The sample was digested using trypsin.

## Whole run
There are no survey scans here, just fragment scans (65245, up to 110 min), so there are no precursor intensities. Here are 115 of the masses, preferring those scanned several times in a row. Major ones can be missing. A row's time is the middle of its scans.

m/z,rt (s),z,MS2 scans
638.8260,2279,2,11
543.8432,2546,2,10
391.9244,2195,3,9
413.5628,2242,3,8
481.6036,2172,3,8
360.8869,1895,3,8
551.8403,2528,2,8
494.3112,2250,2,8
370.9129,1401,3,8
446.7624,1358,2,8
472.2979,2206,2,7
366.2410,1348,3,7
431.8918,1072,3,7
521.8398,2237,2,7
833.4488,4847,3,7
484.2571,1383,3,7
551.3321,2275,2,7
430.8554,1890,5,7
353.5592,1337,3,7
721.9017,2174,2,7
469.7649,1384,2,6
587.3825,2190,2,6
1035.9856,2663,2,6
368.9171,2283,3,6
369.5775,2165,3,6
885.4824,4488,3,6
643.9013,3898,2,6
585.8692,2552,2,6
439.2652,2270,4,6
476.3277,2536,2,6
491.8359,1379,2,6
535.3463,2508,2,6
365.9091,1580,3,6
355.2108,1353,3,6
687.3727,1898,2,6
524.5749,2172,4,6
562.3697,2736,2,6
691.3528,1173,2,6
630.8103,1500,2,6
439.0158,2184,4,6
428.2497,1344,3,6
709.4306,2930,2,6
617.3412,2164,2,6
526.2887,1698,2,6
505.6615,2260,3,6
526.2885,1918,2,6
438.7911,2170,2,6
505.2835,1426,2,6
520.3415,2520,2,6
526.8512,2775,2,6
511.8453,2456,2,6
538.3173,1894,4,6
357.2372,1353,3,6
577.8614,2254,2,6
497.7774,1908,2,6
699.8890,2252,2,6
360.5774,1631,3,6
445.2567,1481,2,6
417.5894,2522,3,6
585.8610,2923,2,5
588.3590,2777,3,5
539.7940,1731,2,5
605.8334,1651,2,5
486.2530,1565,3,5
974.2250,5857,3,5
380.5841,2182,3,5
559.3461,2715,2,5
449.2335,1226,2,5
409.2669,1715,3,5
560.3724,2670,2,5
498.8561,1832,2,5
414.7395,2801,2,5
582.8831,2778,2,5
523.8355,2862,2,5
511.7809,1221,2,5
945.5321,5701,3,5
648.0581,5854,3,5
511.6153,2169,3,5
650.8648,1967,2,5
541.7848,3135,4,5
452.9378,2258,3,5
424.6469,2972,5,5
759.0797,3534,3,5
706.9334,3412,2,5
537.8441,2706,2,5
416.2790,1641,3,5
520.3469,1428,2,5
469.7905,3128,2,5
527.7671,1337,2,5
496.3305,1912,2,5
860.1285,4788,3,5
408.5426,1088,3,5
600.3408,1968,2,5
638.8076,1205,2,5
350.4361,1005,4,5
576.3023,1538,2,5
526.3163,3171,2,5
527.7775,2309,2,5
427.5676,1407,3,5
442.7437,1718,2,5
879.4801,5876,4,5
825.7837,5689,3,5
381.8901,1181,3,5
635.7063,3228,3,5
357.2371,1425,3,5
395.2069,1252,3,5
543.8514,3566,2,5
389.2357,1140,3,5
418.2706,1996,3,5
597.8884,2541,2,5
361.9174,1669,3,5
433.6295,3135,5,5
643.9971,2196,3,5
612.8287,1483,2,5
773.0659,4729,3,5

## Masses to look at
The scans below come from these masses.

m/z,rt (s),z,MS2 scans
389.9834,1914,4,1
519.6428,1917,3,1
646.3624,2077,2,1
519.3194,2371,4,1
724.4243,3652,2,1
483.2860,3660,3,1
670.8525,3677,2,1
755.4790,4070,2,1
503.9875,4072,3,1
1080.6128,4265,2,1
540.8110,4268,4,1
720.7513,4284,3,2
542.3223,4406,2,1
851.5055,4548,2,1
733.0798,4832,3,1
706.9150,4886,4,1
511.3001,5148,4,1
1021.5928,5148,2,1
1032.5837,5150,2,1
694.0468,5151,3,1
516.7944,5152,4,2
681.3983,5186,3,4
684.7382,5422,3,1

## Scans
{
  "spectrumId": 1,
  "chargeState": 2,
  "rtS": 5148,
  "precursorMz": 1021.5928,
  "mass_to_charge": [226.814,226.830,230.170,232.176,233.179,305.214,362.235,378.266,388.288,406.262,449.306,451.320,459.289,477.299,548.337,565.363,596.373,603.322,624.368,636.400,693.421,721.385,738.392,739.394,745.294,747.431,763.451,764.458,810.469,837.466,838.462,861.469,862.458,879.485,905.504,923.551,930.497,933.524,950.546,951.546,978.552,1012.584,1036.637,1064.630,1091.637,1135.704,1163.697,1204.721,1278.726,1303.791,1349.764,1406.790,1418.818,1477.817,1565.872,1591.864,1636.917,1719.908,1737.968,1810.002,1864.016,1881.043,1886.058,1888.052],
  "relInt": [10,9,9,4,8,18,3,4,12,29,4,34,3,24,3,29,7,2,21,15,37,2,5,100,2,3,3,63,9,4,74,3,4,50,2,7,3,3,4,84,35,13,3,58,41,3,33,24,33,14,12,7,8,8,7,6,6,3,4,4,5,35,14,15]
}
Top candidate: [TMTpro]-TAFDVILVDAGANK[TMTpro]
Probability: 0.99
Lower-ranked matches: n/a
Ion assignments: 305.21 [intact tag], 378.27 [a1], 406.26 [b1], 449.31 [a2], 451.32 [y1], 459.29 [b2-H2O], 477.30 [b2], 548.34 [y2-NH3], 565.36 [y2], 596.37 [a3], 624.37 [b3], 636.40 [y3], 693.42 [y4], 721.39 [b4-H2O], 739.39 [b4], 747.43 [y5-NH3], 764.46 [y5], 810.47 [a5], 838.46 [b5], 861.47 [y6-H2O], 862.46 [y6-NH3], 879.49 [y6], 923.55 [a6], 951.55 [b6], 978.55 [y7], 1012.58 [prec-H2O(2+)], 1036.64 [a7], 1064.63 [b7], 1091.64 [y8], 1135.70 [a8], 1163.70 [b8], 1204.72 [y9], 1278.73 [b9], 1303.79 [y10], 1349.76 [b10], 1406.79 [b11], 1418.82 [y11], 1477.82 [b12], 1565.87 [y12], 1591.86 [b13], 1636.92 [y13]

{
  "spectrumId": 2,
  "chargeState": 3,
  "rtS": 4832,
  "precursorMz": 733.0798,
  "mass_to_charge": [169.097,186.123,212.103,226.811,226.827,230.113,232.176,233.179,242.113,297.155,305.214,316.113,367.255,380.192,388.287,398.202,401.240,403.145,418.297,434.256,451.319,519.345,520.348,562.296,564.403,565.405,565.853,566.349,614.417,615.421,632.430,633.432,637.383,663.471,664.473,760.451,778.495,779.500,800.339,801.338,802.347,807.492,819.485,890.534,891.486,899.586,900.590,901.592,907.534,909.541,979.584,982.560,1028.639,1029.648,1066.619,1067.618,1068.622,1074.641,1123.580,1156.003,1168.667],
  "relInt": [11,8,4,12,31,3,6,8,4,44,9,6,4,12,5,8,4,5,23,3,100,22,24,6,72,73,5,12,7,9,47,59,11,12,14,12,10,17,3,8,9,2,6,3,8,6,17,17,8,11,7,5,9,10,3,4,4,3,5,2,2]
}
Top candidate: [TMTpro]-EVVQMMTPAVVAAN[Deamidated]K[TMTpro]
Probability: 0.99
Lower-ranked matches: n/a
Ion assignments: 305.21 [intact tag], 434.26 [b1], 451.32 [y1], 566.35 [y2], 637.38 [y3], 760.45 [b4], 807.49 [y5], 891.49 [b5], 1074.64 [y8], 1123.58 [b7]

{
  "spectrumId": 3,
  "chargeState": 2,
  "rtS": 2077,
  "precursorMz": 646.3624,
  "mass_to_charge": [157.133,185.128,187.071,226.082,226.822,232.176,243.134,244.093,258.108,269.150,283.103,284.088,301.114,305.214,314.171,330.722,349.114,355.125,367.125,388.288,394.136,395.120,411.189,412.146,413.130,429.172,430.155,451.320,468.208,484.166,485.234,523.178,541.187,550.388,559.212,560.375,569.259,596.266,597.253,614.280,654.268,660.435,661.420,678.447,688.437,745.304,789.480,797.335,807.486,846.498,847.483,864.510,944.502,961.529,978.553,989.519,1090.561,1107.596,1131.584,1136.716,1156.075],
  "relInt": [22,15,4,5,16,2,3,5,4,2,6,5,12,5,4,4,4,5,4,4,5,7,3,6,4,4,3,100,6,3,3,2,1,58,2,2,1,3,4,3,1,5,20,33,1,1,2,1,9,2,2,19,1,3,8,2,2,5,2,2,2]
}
Top candidate: ALENGEQVK[TMTpro]
Probability: 0.99
Lower-ranked matches: n/a
Ion assignments: 157.13 [a2], 185.13 [b2], 187.07 [int. GE], 226.08 [int. EN-H2O], 243.13 [int. LE], 244.09 [int. EN], 258.11 [int. EQ], 283.10 [int. ENG-H2O], 301.11 [int. ENG], 305.21 [intact tag], 314.17 [b3], 411.19 [b4-NH3], 429.17 [int. NGEQ], 430.16 [int. ENGE], 451.32 [y1], 468.21 [b5-NH3], 485.23 [b5], 550.39 [y2], 596.27 [b6-H2O], 597.25 [b6-NH3], 614.28 [b6], 660.44 [y3-H2O], 661.42 [y3-NH3], 678.45 [y3], 789.48 [y4-H2O], 807.49 [y4], 846.50 [y5-H2O], 847.48 [y5-NH3], 864.51 [y5], 961.53 [y6-NH3], 978.55 [y6], 1090.56 [y7-NH3], 1107.60 [y7]

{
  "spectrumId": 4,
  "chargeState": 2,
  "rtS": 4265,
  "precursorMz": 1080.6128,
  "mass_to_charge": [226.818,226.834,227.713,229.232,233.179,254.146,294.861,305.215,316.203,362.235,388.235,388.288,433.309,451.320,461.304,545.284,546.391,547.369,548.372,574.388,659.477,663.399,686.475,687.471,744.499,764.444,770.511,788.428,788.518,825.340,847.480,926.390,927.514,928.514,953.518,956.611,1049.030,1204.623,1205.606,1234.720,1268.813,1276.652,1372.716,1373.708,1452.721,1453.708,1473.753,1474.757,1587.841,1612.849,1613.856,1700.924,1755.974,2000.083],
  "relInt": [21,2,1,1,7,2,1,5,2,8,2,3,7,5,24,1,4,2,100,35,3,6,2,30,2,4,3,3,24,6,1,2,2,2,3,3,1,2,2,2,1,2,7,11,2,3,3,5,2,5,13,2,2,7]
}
Top candidate: [TMTpro]-GVIITPAGGYYTDPK[TMTpro]
Probability: 0.99
Lower-ranked matches: n/a
Ion assignments: 305.22 [intact tag], 362.24 [b1], 433.31 [a2], 451.32 [y1], 461.30 [b2], 546.39 [a3], 548.37 [y2], 574.39 [b3], 659.48 [a4], 663.40 [y3], 687.47 [b4], 764.44 [y4], 770.51 [b5-H2O], 788.52 [b5], 927.51 [y5], 928.51 [y5 13C], 956.61 [b7], 1204.62 [y8], 1372.72 [y10], 1373.71 [y10 13C], 1473.75 [y11], 1474.76 [y11 13C], 1612.85 [b13]

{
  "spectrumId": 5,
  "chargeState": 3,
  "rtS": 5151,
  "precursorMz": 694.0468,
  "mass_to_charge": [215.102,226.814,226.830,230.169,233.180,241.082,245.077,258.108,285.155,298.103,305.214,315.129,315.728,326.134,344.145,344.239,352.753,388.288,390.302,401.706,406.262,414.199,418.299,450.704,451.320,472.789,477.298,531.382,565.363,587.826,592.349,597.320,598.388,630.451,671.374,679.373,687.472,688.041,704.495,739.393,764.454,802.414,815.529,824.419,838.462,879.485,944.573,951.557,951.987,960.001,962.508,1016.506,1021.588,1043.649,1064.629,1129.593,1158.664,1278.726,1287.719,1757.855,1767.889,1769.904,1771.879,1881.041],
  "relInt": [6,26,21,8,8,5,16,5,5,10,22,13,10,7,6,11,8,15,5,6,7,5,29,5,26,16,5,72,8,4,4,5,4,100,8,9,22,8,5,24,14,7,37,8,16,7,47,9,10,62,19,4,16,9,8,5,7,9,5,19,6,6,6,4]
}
Relative to scan 1, the neutral mass is about 37.95 Da heavier. Recurring here: scan 1's b2, b4, b5, b6, b7, y1, y2 and y5. Shifted by that mass: that scan's y7 to 1016.51, y8 to 1129.59.
Top candidate: [TMTpro]-TAFDVILVDAGANK[TMTpro] and a calcium ion in place of two protons (+37.947 Da), position not fixed by the fragments
Probability: 0.90
Lower-ranked matches: n/a
Ion assignments: 305.21 [intact tag], 406.26 [b1], 450.70 [y6-NH3(2+)], 451.32 [y1], 477.30 [b2], 565.36 [y2], 671.37 [y10(2+)], 688.04 [prec-H2O(3+)], 739.39 [b4], 764.45 [y5], 802.41 [y12(2+)], 838.46 [b5], 951.56 [b6], 1016.51 [y7], 1064.63 [b7], 1129.59 [y8]

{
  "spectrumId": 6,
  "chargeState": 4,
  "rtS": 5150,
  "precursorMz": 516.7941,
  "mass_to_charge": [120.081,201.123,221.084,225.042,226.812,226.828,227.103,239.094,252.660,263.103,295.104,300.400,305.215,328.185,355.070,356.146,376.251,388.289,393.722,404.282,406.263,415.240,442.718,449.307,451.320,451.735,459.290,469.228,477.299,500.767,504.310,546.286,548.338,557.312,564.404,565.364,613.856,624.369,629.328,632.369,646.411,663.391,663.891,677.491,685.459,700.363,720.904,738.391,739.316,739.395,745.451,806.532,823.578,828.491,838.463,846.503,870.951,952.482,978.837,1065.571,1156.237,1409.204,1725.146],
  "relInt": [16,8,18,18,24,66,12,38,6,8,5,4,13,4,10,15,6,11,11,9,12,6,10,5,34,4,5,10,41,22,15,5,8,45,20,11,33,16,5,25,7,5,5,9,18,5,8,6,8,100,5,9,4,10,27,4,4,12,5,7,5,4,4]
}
Compared with scan 1, this peptide measures about 21.98 Da heavier. Shared peaks include scan 1's b1, b2, b3, b4, b5, y1 and y2.
Top candidate: [TMTpro]-TAFDVILVDAGANK[TMTpro] and a sodium ion in place of a proton (+21.982 Da), position not fixed by the fragments
Probability: 0.90
Lower-ranked matches: n/a
Ion assignments: 120.08 [Imm-F], 263.10 [int. FD], 305.22 [intact tag], 328.19 [int. DVI], 406.26 [b1], 449.31 [a2], 451.32 [y1], 459.29 [b2-H2O], 477.30 [b2], 500.77 [y7(2+)], 548.34 [y2-NH3], 557.31 [y8(2+)], 565.36 [y2], 613.86 [y9(2+)], 624.37 [b3], 663.39 [y10(2+)], 663.89 [y10(2+) 13C], 720.90 [y11(2+)], 739.40 [b4], 838.46 [b5]

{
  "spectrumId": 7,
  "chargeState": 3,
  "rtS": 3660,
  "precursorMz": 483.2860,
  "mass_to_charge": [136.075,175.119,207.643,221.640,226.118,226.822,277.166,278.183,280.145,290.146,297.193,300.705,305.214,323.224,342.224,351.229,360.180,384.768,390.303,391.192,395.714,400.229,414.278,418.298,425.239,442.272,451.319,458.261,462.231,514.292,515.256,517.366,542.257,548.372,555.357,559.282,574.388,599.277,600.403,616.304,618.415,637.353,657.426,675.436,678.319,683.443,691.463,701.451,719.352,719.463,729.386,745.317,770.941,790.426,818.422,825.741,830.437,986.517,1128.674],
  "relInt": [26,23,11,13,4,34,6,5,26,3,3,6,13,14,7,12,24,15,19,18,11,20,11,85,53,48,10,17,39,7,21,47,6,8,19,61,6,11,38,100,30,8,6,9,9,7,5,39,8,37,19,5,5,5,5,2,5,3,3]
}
Top candidate: [TMTpro]-IVTTLGPATDR
Probability: 0.99
Lower-ranked matches: n/a
Ion assignments: 175.12 [y1], 226.12 [int. GPA], 280.15 [y5(2+)], 290.15 [y2], 305.21 [intact tag], 390.30 [a1], 391.19 [y3], 418.30 [b1], 462.23 [y4], 517.37 [b2], 542.26 [y5-NH3], 559.28 [y5], 599.28 [y6-NH3], 600.40 [b3-H2O], 616.30 [y6], 618.42 [b3], 691.46 [a4], 701.45 [b4-H2O], 719.46 [b4], 729.39 [y7], 830.44 [y8]

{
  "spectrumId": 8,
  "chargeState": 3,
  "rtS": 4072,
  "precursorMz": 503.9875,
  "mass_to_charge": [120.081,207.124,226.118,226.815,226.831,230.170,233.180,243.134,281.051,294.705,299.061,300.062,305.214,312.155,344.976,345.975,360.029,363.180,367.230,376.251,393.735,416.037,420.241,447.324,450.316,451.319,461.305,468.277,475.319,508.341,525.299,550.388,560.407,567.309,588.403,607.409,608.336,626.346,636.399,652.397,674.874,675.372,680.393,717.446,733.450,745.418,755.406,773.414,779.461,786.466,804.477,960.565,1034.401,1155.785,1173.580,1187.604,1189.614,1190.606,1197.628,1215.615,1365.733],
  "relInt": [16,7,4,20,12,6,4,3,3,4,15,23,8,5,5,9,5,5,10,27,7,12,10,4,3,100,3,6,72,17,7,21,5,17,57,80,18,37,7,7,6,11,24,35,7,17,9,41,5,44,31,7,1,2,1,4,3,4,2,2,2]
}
Top candidate: [TMTpro]-AVLESVGVK[TMTpro]
Probability: 0.99
Lower-ranked matches: n/a
Ion assignments: 243.13 [int. LE], 305.21 [intact tag], 376.25 [b1], 447.32 [a2], 451.32 [y1], 475.32 [b2], 550.39 [y2], 560.41 [a3], 588.40 [b3], 607.41 [y3], 717.45 [b4], 786.47 [b5-H2O], 804.48 [b5], 960.57 [b7]

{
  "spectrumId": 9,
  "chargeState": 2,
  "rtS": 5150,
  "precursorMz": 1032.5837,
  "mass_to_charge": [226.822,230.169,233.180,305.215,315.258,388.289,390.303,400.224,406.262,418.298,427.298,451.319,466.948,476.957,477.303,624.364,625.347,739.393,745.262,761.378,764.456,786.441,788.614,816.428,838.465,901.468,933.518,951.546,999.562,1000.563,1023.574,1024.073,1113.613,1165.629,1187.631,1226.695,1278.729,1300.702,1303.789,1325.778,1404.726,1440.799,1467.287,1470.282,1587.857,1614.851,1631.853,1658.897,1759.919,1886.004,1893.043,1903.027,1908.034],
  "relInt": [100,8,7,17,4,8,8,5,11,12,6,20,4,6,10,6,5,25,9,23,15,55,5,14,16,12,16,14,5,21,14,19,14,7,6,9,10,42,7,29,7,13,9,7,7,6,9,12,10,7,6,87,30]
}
The same neutral mass as scan 6, at another charge and at about the same time. Shared peaks include that scan's b1, b2, b3, b4, b5 and y1.
Top candidate: [TMTpro]-TAFDVILVDAGANK[TMTpro] with a sodium ion in place of a proton (+21.982 Da) (unlocalised)
Probability: 0.90
Lower-ranked matches: n/a
Ion assignments: 305.22 [intact tag], 406.26 [b1], 451.32 [y1], 477.30 [b2], 624.36 [b3], 739.39 [b4], 764.46 [y5], 838.47 [b5], 901.47 [y6], 951.55 [b6], 1023.57 [prec-H2O(2+)], 1024.07 [prec-NH3(2+)], 1113.61 [y8], 1226.70 [y9], 1300.70 [b9], 1325.78 [y10], 1440.80 [y11], 1587.86 [y12], 1658.90 [y13]

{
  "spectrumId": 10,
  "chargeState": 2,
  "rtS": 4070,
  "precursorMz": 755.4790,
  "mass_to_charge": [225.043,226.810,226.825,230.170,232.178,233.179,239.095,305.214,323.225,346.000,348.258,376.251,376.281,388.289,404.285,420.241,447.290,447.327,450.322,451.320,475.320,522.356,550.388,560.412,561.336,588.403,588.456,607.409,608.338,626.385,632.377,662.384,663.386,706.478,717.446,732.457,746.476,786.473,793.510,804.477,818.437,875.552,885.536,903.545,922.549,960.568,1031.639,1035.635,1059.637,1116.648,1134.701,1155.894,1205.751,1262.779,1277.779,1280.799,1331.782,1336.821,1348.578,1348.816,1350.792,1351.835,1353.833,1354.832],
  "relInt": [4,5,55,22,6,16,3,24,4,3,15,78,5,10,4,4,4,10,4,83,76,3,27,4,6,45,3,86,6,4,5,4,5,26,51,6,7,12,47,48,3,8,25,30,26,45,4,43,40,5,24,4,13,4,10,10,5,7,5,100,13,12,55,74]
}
The same neutral mass as scan 8, in a different charge state and at about the same time. Shared peaks include that scan's b2, b3, b4, b5, b7, y1, y2 and y3.
Top candidate: [TMTpro]-AVLESVGVK[TMTpro]
Probability: 0.99
Lower-ranked matches: n/a
Ion assignments: 305.21 [intact tag], 348.26 [a1], 376.25 [b1], 447.33 [a2], 451.32 [y1], 475.32 [b2], 550.39 [y2], 560.41 [a3], 588.40 [b3], 607.41 [y3], 706.48 [y4], 717.45 [b4], 746.48 [prec-H2O(2+)], 786.47 [b5-H2O], 793.51 [y5], 804.48 [b5], 875.55 [a6], 885.54 [b6-H2O], 903.55 [b6], 922.55 [y6], 960.57 [b7], 1031.64 [a8], 1035.64 [y7], 1059.64 [b8], 1134.70 [y8]

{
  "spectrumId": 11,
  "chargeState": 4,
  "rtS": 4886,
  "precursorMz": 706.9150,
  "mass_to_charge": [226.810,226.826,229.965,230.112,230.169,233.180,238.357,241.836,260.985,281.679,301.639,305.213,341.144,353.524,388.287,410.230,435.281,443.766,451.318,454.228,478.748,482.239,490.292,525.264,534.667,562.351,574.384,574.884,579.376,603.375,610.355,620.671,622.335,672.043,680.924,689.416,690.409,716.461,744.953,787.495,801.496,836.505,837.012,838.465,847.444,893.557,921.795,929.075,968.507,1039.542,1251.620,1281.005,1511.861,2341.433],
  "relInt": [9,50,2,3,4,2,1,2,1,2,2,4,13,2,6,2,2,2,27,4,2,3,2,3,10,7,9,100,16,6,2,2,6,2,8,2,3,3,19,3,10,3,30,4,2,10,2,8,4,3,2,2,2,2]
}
Top candidate: [TMTpro]-QGLLK[TMTpro]PDQLALAMEEQK[TMTpro]
Probability: 0.99
Lower-ranked matches: n/a
Ion assignments: 281.68 [y2-NH3(2+)], 305.21 [intact tag], 341.14 [int. PDQ], 410.23 [y4-H2O(2+)], 451.32 [y1], 454.23 [int. PDQL], 490.29 [b2], 525.26 [int. PDQLA], 562.35 [y2-NH3], 574.88 [b5(2+)], 579.38 [y2], 603.38 [b3], 680.92 [b7(2+)], 690.41 [y3-H2O], 716.46 [b4], 744.95 [b8(2+)], 801.50 [b9(2+)], 837.01 [b10(2+)], 893.56 [b11(2+)], 929.08 [b12(2+)], 968.51 [y5], 1039.54 [y6]

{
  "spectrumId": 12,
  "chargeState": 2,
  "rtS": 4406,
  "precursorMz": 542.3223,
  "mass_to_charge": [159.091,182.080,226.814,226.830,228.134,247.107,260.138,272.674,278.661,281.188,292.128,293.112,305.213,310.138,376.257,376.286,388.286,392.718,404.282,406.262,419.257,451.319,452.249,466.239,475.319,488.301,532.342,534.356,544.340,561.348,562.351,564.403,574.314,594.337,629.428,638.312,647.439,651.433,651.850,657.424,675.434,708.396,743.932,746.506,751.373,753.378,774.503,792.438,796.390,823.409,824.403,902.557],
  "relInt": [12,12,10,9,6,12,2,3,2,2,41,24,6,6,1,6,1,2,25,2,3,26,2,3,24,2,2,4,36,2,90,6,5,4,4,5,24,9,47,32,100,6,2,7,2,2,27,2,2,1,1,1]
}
Top candidate: [TMTpro]-VASLVQY
Probability: 0.99
Lower-ranked matches: n/a
Ion assignments: 182.08 [y1], 228.13 [int. VQ], 292.13 [y2-H2O], 293.11 [y2-NH3], 305.21 [intact tag], 310.14 [y2], 376.29 [a1], 404.28 [b1], 475.32 [b2], 534.36 [a3], 544.34 [b3-H2O], 562.35 [b3], 647.44 [a4], 657.42 [b4-H2O], 675.43 [b4], 746.51 [a5], 774.50 [b5], 902.56 [b6]

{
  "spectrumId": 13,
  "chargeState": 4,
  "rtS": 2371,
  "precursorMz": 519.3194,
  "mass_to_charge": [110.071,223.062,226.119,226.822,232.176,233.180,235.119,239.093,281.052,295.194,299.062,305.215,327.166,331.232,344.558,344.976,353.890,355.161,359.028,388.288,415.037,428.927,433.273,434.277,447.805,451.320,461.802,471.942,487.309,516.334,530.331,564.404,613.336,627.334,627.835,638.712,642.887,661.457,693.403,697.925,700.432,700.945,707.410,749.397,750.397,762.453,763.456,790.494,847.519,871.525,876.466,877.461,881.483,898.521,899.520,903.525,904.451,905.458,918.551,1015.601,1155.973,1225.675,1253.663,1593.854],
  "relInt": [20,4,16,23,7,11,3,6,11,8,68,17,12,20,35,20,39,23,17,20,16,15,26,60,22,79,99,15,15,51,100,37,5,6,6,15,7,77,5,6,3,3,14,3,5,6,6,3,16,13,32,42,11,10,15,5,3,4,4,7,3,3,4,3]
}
Top candidate: [TMTpro]-GQK[TMTpro]HPAGEPLK[TMTpro]
Probability: 0.98
Lower-ranked matches: n/a
Ion assignments: 110.07 [Imm-H], 226.12 [int. PAG], 235.12 [int. HP], 305.22 [intact tag], 331.23 [y3(2+)], 353.89 [b4(3+)], 355.16 [int. PAGE], 428.93 [b7(3+)], 451.32 [y1], 461.80 [b3(2+)], 471.94 [b8(3+)], 530.33 [b4(2+)], 564.40 [y2], 642.89 [b7(2+)], 661.46 [y3], 707.41 [b8(2+)], 790.49 [y4], 847.52 [y5], 918.55 [y6], 1015.60 [y7]

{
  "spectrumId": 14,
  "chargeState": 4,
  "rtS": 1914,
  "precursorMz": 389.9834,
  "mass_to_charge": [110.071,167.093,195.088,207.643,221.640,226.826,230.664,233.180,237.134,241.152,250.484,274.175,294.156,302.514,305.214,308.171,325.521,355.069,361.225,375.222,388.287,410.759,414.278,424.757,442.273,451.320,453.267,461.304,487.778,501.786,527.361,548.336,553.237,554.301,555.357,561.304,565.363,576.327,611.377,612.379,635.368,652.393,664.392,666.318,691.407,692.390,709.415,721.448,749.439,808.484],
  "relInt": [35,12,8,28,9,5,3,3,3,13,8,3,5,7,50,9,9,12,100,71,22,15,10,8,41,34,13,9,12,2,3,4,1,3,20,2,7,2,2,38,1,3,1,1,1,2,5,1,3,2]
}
Top candidate: [TMTpro]-HIGHVGSNK[TMTpro]
Probability: 0.99
Lower-ranked matches: n/a
Ion assignments: 110.07 [Imm-H], 167.09 [int. GH-CO], 195.09 [int. GH], 221.64 [b1(2+)], 237.13 [int. HV], 250.48 [b4(3+)], 294.16 [int. GHV], 302.51 [b6(3+)], 305.21 [intact tag], 308.17 [int. IGH], 375.22 [b4(2+)], 414.28 [a1], 424.76 [b5(2+)], 442.27 [b1], 451.32 [y1], 453.27 [b6(2+)], 487.78 [b7-H2O(2+)], 501.79 [y7(2+)], 527.36 [a2], 548.34 [y2-NH3], 555.36 [b2], 565.36 [y2], 612.38 [b3], 635.37 [y3-NH3], 652.39 [y3], 691.41 [y4-H2O], 692.39 [y4-NH3], 709.42 [y4], 721.45 [a4], 749.44 [b4], 808.48 [y5]

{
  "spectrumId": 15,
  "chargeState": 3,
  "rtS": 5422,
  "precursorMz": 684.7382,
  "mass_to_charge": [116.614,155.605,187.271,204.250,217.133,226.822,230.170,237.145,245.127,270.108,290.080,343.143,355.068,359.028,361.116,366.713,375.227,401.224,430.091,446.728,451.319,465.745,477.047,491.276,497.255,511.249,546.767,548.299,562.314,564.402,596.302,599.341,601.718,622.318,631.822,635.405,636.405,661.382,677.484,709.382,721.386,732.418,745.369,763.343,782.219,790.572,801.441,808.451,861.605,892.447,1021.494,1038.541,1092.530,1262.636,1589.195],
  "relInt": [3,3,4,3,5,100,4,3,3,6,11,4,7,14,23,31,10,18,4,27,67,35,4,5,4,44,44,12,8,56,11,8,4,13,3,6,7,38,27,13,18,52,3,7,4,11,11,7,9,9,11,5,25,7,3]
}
Top candidate: [TMTpro]-GEGIAC[Carbamidomethyl]EAVALLIK[TMTpro]
Probability: 0.99
Lower-ranked matches: n/a
Ion assignments: 361.12 [int. AC[Carbamidomethyl]E], 451.32 [y1], 491.28 [b2], 548.30 [b3], 564.40 [y2], 661.38 [b4], 677.48 [y3], 732.42 [b5], 790.57 [y4], 861.61 [y5], 892.45 [b6], 1021.49 [b7], 1092.53 [b8], 1262.64 [b10]

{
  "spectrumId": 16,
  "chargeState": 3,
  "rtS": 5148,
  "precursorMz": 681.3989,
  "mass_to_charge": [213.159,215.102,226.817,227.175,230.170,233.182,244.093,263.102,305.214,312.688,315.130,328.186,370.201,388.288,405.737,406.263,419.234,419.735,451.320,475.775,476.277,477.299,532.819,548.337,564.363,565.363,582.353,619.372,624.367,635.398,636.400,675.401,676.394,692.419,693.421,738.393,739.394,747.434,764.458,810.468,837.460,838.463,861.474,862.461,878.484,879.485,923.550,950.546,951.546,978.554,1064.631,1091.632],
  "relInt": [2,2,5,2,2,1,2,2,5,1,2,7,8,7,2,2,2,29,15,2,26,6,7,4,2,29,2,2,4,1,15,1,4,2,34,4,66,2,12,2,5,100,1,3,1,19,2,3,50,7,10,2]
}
Same neutral mass as scan 1, at another charge and at about the same time. Shared peaks include that scan's y1, y2, y3, y4, y5, y6, y7 and y8.
Top candidate: [TMTpro]-TAFDVILVDAGANK[TMTpro]
Probability: 0.99
Lower-ranked matches: n/a
Ion assignments: 213.16 [int. VI], 215.10 [int. DV], 227.18 [int. IL], 244.09 [int. DAG], 263.10 [int. FD], 305.21 [intact tag], 315.13 [int. DAGA], 328.19 [int. DVI], 406.26 [b1], 451.32 [y1], 477.30 [b2], 548.34 [y2-NH3], 565.36 [y2], 619.37 [y3-NH3], 624.37 [b3], 636.40 [y3], 676.39 [y4-NH3], 693.42 [y4], 739.39 [b4], 747.43 [y5-NH3], 764.46 [y5], 810.47 [a5], 838.46 [b5], 861.47 [y6-H2O], 862.46 [y6-NH3], 879.49 [y6], 923.55 [a6], 951.55 [b6], 978.55 [y7], 1064.63 [b7], 1091.63 [y8]

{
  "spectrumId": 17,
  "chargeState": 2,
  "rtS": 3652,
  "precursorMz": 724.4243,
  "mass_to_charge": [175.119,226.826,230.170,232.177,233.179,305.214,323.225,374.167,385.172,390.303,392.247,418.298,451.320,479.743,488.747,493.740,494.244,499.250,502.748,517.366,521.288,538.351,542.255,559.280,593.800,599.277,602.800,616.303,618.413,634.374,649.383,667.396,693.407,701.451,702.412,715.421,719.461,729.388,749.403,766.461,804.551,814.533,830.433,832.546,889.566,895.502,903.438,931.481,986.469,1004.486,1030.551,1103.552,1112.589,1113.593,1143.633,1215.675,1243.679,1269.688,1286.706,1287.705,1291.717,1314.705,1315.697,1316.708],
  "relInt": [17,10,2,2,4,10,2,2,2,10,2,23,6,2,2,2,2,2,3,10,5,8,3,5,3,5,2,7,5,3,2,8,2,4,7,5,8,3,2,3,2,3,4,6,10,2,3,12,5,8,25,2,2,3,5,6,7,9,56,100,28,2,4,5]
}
The same neutral mass as scan 7, in a different charge state and at about the same time. Recurring here: that scan's b2, b3, b4, y1, y5, y6, y7 and y8.
Top candidate: [TMTpro]-IVTTLGPATDR
Probability: 0.99
Lower-ranked matches: n/a
Ion assignments: 175.12 [y1], 305.21 [intact tag], 374.17 [y3-NH3], 385.17 [int. PATD], 390.30 [a1], 418.30 [b1], 517.37 [b2], 542.26 [y5-NH3], 559.28 [y5], 599.28 [y6-NH3], 616.30 [y6], 618.41 [b3], 701.45 [b4-H2O], 715.42 [prec-H2O(2+)], 719.46 [b4], 729.39 [y7], 804.55 [a5], 814.53 [b5-H2O], 830.43 [y8], 832.55 [b5], 889.57 [b6], 931.48 [y9], 1030.55 [y10]

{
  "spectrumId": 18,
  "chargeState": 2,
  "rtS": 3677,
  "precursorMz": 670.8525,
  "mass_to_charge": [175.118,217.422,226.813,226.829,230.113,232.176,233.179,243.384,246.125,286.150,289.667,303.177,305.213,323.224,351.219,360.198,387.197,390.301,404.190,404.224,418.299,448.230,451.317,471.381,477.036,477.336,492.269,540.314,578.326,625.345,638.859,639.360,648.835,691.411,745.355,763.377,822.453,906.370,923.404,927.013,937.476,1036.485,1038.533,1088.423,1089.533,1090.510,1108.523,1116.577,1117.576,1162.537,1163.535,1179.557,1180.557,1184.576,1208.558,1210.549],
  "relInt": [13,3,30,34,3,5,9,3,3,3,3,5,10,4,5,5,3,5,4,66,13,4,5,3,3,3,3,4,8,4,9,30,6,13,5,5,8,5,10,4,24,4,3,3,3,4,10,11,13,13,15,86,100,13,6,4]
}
Top candidate: [TMTpro]-LC[Carbamidomethyl]LMDTQR
Probability: 0.99
Lower-ranked matches: n/a
Ion assignments: 175.12 [y1], 286.15 [y2-NH3], 303.18 [y2], 305.21 [intact tag], 387.20 [y3-NH3], 390.30 [a1], 404.22 [y3], 418.30 [b1], 578.33 [b2], 691.41 [b3], 745.36 [y6-H2O], 763.38 [y6], 822.45 [b4], 906.37 [y7-NH3], 923.40 [y7], 937.48 [b5], 1038.53 [b6]

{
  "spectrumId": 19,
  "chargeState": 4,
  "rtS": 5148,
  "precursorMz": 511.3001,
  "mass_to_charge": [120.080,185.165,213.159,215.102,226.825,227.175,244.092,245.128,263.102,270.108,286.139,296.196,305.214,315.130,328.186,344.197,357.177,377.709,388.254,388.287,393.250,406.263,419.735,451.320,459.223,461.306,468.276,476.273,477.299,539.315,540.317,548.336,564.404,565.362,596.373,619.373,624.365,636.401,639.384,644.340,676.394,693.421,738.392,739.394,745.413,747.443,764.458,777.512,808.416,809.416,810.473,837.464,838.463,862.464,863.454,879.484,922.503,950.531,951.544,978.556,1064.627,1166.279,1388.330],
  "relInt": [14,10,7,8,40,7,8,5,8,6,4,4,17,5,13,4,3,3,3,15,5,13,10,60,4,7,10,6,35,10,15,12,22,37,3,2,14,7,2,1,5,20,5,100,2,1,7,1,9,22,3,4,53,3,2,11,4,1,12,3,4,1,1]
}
The same neutral mass as scan 1, at another charge and at about the same time. Shared peaks include scan 1's b7, y1, y2, y3, y4, y5, y6 and y7.
Top candidate: [TMTpro]-TAFDVILVDAGANK[TMTpro]
Probability: 0.99
Lower-ranked matches: n/a
Ion assignments: 120.08 [Imm-F], 185.17 [int. VI-CO], 213.16 [int. VI], 215.10 [int. DV], 227.18 [int. IL], 244.09 [int. DAG], 263.10 [int. FD], 286.14 [int. VDA], 305.21 [intact tag], 315.13 [int. DAGA], 328.19 [int. DVI], 406.26 [b1], 451.32 [y1], 477.30 [b2], 548.34 [y2-NH3], 565.36 [y2], 596.37 [a3], 619.37 [y3-NH3], 624.37 [b3], 636.40 [y3], 676.39 [y4-NH3], 693.42 [y4], 739.39 [b4], 764.46 [y5], 810.47 [a5], 838.46 [b5], 862.46 [y6-NH3], 879.48 [y6], 951.54 [b6], 978.56 [y7], 1064.63 [b7]

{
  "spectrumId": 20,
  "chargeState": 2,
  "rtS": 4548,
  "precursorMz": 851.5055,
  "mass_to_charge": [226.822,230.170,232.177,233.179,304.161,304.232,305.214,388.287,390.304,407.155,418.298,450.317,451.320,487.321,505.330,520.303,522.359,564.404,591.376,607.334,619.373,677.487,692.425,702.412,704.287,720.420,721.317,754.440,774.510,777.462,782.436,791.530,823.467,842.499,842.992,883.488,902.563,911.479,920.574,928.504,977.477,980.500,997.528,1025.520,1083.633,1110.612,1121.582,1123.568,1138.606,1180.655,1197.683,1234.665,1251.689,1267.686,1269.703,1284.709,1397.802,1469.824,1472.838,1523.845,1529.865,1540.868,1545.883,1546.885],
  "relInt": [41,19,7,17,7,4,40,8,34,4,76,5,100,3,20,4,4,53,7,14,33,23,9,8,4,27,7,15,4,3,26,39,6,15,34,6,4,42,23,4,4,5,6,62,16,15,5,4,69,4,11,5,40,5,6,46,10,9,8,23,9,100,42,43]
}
Top candidate: [TMTpro]-ISNYENLLK[TMTpro]
Probability: 0.99
Lower-ranked matches: n/a
Ion assignments: 305.21 [intact tag], 390.30 [a1], 407.16 [int. NYE], 418.30 [b1], 451.32 [y1], 487.32 [b2-H2O], 505.33 [b2], 564.40 [y2], 591.38 [a3], 619.37 [b3], 677.49 [y3], 754.44 [a4], 774.51 [y4-NH3], 782.44 [b4], 791.53 [y4], 842.50 [prec-H2O(2+)], 842.99 [prec-NH3(2+)], 883.49 [a5], 902.56 [y5-H2O], 911.48 [b5], 920.57 [y5], 997.53 [a6], 1025.52 [b6], 1083.63 [y6], 1110.61 [a7], 1121.58 [b7-NH3], 1138.61 [b7], 1180.66 [y7-NH3], 1197.68 [y7], 1234.67 [b8-NH3], 1251.69 [b8], 1267.69 [y8-NH3], 1284.71 [y8]

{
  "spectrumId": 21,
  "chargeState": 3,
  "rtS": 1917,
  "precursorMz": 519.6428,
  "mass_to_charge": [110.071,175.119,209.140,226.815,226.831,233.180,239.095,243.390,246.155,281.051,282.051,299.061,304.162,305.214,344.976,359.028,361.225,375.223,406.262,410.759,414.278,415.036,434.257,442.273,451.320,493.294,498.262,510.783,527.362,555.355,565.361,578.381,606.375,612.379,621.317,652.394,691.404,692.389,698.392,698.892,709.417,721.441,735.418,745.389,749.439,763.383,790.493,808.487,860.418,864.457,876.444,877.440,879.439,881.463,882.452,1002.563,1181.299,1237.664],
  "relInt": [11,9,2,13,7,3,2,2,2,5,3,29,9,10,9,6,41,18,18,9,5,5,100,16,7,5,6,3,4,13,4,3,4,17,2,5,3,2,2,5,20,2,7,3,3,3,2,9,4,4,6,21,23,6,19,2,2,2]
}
Same neutral mass as scan 14, at another charge and at about the same time. Recurring here: that scan's b3, b4, b4(2+), y1, y2, y3, y4 and y5.
Top candidate: [TMTpro]-HIGHVGSNK[TMTpro]
Probability: 0.99
Lower-ranked matches: n/a
Ion assignments: 110.07 [Imm-H], 305.21 [intact tag], 375.22 [b4(2+)], 414.28 [a1], 442.27 [b1], 451.32 [y1], 527.36 [a2], 555.36 [b2], 565.36 [y2], 612.38 [b3], 652.39 [y3], 691.40 [y4-H2O], 692.39 [y4-NH3], 709.42 [y4], 721.44 [a4], 749.44 [b4], 808.49 [y5], 1002.56 [y7]

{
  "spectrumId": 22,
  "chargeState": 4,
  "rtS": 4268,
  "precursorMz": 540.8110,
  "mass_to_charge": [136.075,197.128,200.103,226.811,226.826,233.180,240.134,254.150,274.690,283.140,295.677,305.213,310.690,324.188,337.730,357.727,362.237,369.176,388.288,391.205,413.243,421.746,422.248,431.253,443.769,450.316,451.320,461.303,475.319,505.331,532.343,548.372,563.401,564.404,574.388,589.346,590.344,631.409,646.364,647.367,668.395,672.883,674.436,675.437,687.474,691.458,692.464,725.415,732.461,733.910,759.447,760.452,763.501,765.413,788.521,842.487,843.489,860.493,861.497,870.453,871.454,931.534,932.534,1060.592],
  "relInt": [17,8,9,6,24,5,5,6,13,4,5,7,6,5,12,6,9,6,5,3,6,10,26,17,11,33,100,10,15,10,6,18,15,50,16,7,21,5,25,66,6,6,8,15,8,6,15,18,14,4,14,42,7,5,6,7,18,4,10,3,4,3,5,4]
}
The same neutral mass as scan 4, at another charge and at about the same time. Recurring here: scan 4's b1, b2, b3, b4, b5, y1 and y2.
Top candidate: [TMTpro]-GVIITPAGGYYTDPK[TMTpro]
Probability: 0.99
Lower-ranked matches: n/a
Ion assignments: 136.08 [Imm-Y], 274.69 [y2(2+)], 283.14 [int. PAGG], 305.21 [intact tag], 362.24 [b1], 451.32 [y1], 461.30 [b2], 548.37 [y2], 574.39 [b3], 687.47 [b4], 788.52 [b5]

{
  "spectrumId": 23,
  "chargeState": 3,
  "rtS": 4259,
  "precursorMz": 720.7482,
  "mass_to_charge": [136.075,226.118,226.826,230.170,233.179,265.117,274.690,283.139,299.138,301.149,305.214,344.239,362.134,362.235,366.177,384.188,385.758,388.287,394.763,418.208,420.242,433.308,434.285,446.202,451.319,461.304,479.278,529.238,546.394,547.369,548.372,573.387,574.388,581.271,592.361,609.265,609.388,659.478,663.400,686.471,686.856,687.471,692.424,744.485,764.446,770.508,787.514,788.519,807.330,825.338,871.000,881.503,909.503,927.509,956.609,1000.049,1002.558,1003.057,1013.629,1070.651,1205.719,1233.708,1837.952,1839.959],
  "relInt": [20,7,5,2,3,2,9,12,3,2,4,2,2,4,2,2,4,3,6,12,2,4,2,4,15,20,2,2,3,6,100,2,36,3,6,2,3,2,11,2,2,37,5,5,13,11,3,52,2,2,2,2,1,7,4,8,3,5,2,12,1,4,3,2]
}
Same neutral mass as scan 22, at another charge and at about the same time. Shared peaks include scan 22's b1, b2, b3, b4, b5, y1, y2 and y2(2+).
Top candidate: [TMTpro]-GVIITPAGGYYTDPK[TMTpro]
Probability: 0.90
Lower-ranked matches: n/a
Ion assignments: 136.08 [Imm-Y], 226.12 [int. PAG], 265.12 [int. YT], 274.69 [y2(2+)], 283.14 [int. PAGG], 305.21 [intact tag], 362.24 [b1], 433.31 [a2], 446.20 [int. PAGGY], 451.32 [y1], 461.30 [b2], 546.39 [a3], 548.37 [y2], 574.39 [b3], 609.27 [int. PAGGYY], 659.48 [a4], 663.40 [y3], 686.86 [y10(2+)], 687.47 [b4], 764.45 [y4], 770.51 [b5-H2O], 788.52 [b5], 909.50 [y5-H2O], 927.51 [y5], 956.61 [b7], 1013.63 [b8], 1070.65 [b9], 1205.72 [a10], 1233.71 [b10]

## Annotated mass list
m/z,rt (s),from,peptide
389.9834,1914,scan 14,[TMTpro]-HIGHVGSNK[TMTpro]
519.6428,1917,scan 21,[TMTpro]-HIGHVGSNK[TMTpro]
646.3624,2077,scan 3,ALENGEQVK[TMTpro]
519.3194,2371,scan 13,[TMTpro]-GQK[TMTpro]HPAGEPLK[TMTpro]
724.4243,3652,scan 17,[TMTpro]-IVTTLGPATDR
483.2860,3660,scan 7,[TMTpro]-IVTTLGPATDR
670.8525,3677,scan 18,[TMTpro]-LC[Carbamidomethyl]LMDTQR
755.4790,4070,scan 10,[TMTpro]-AVLESVGVK[TMTpro]
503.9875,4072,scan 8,[TMTpro]-AVLESVGVK[TMTpro]
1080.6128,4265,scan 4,[TMTpro]-GVIITPAGGYYTDPK[TMTpro]
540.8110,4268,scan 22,[TMTpro]-GVIITPAGGYYTDPK[TMTpro]
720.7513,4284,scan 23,[TMTpro]-GVIITPAGGYYTDPK[TMTpro]
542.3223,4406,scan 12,[TMTpro]-VASLVQY
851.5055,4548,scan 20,[TMTpro]-ISNYENLLK[TMTpro]
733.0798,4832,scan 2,[TMTpro]-EVVQMMTPAVVAAN[Deamidated]K[TMTpro]
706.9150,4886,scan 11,[TMTpro]-QGLLK[TMTpro]PDQLALAMEEQK[TMTpro]
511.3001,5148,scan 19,[TMTpro]-TAFDVILVDAGANK[TMTpro]
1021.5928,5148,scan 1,[TMTpro]-TAFDVILVDAGANK[TMTpro]
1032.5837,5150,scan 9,[TMTpro]-TAFDVILVDAGANK[TMTpro] + a sodium ion in place of a proton (+21.982 Da) (site open)
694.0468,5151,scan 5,"[TMTpro]-TAFDVILVDAGANK[TMTpro], carrying a calcium ion in place of two protons (+37.947 Da) at an undetermined site"
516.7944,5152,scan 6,"[TMTpro]-TAFDVILVDAGANK[TMTpro], carrying a sodium ion in place of a proton (+21.982 Da) at an undetermined site"
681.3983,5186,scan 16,[TMTpro]-TAFDVILVDAGANK[TMTpro]
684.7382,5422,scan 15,[TMTpro]-GEGIAC[Carbamidomethyl]EAVALLIK[TMTpro]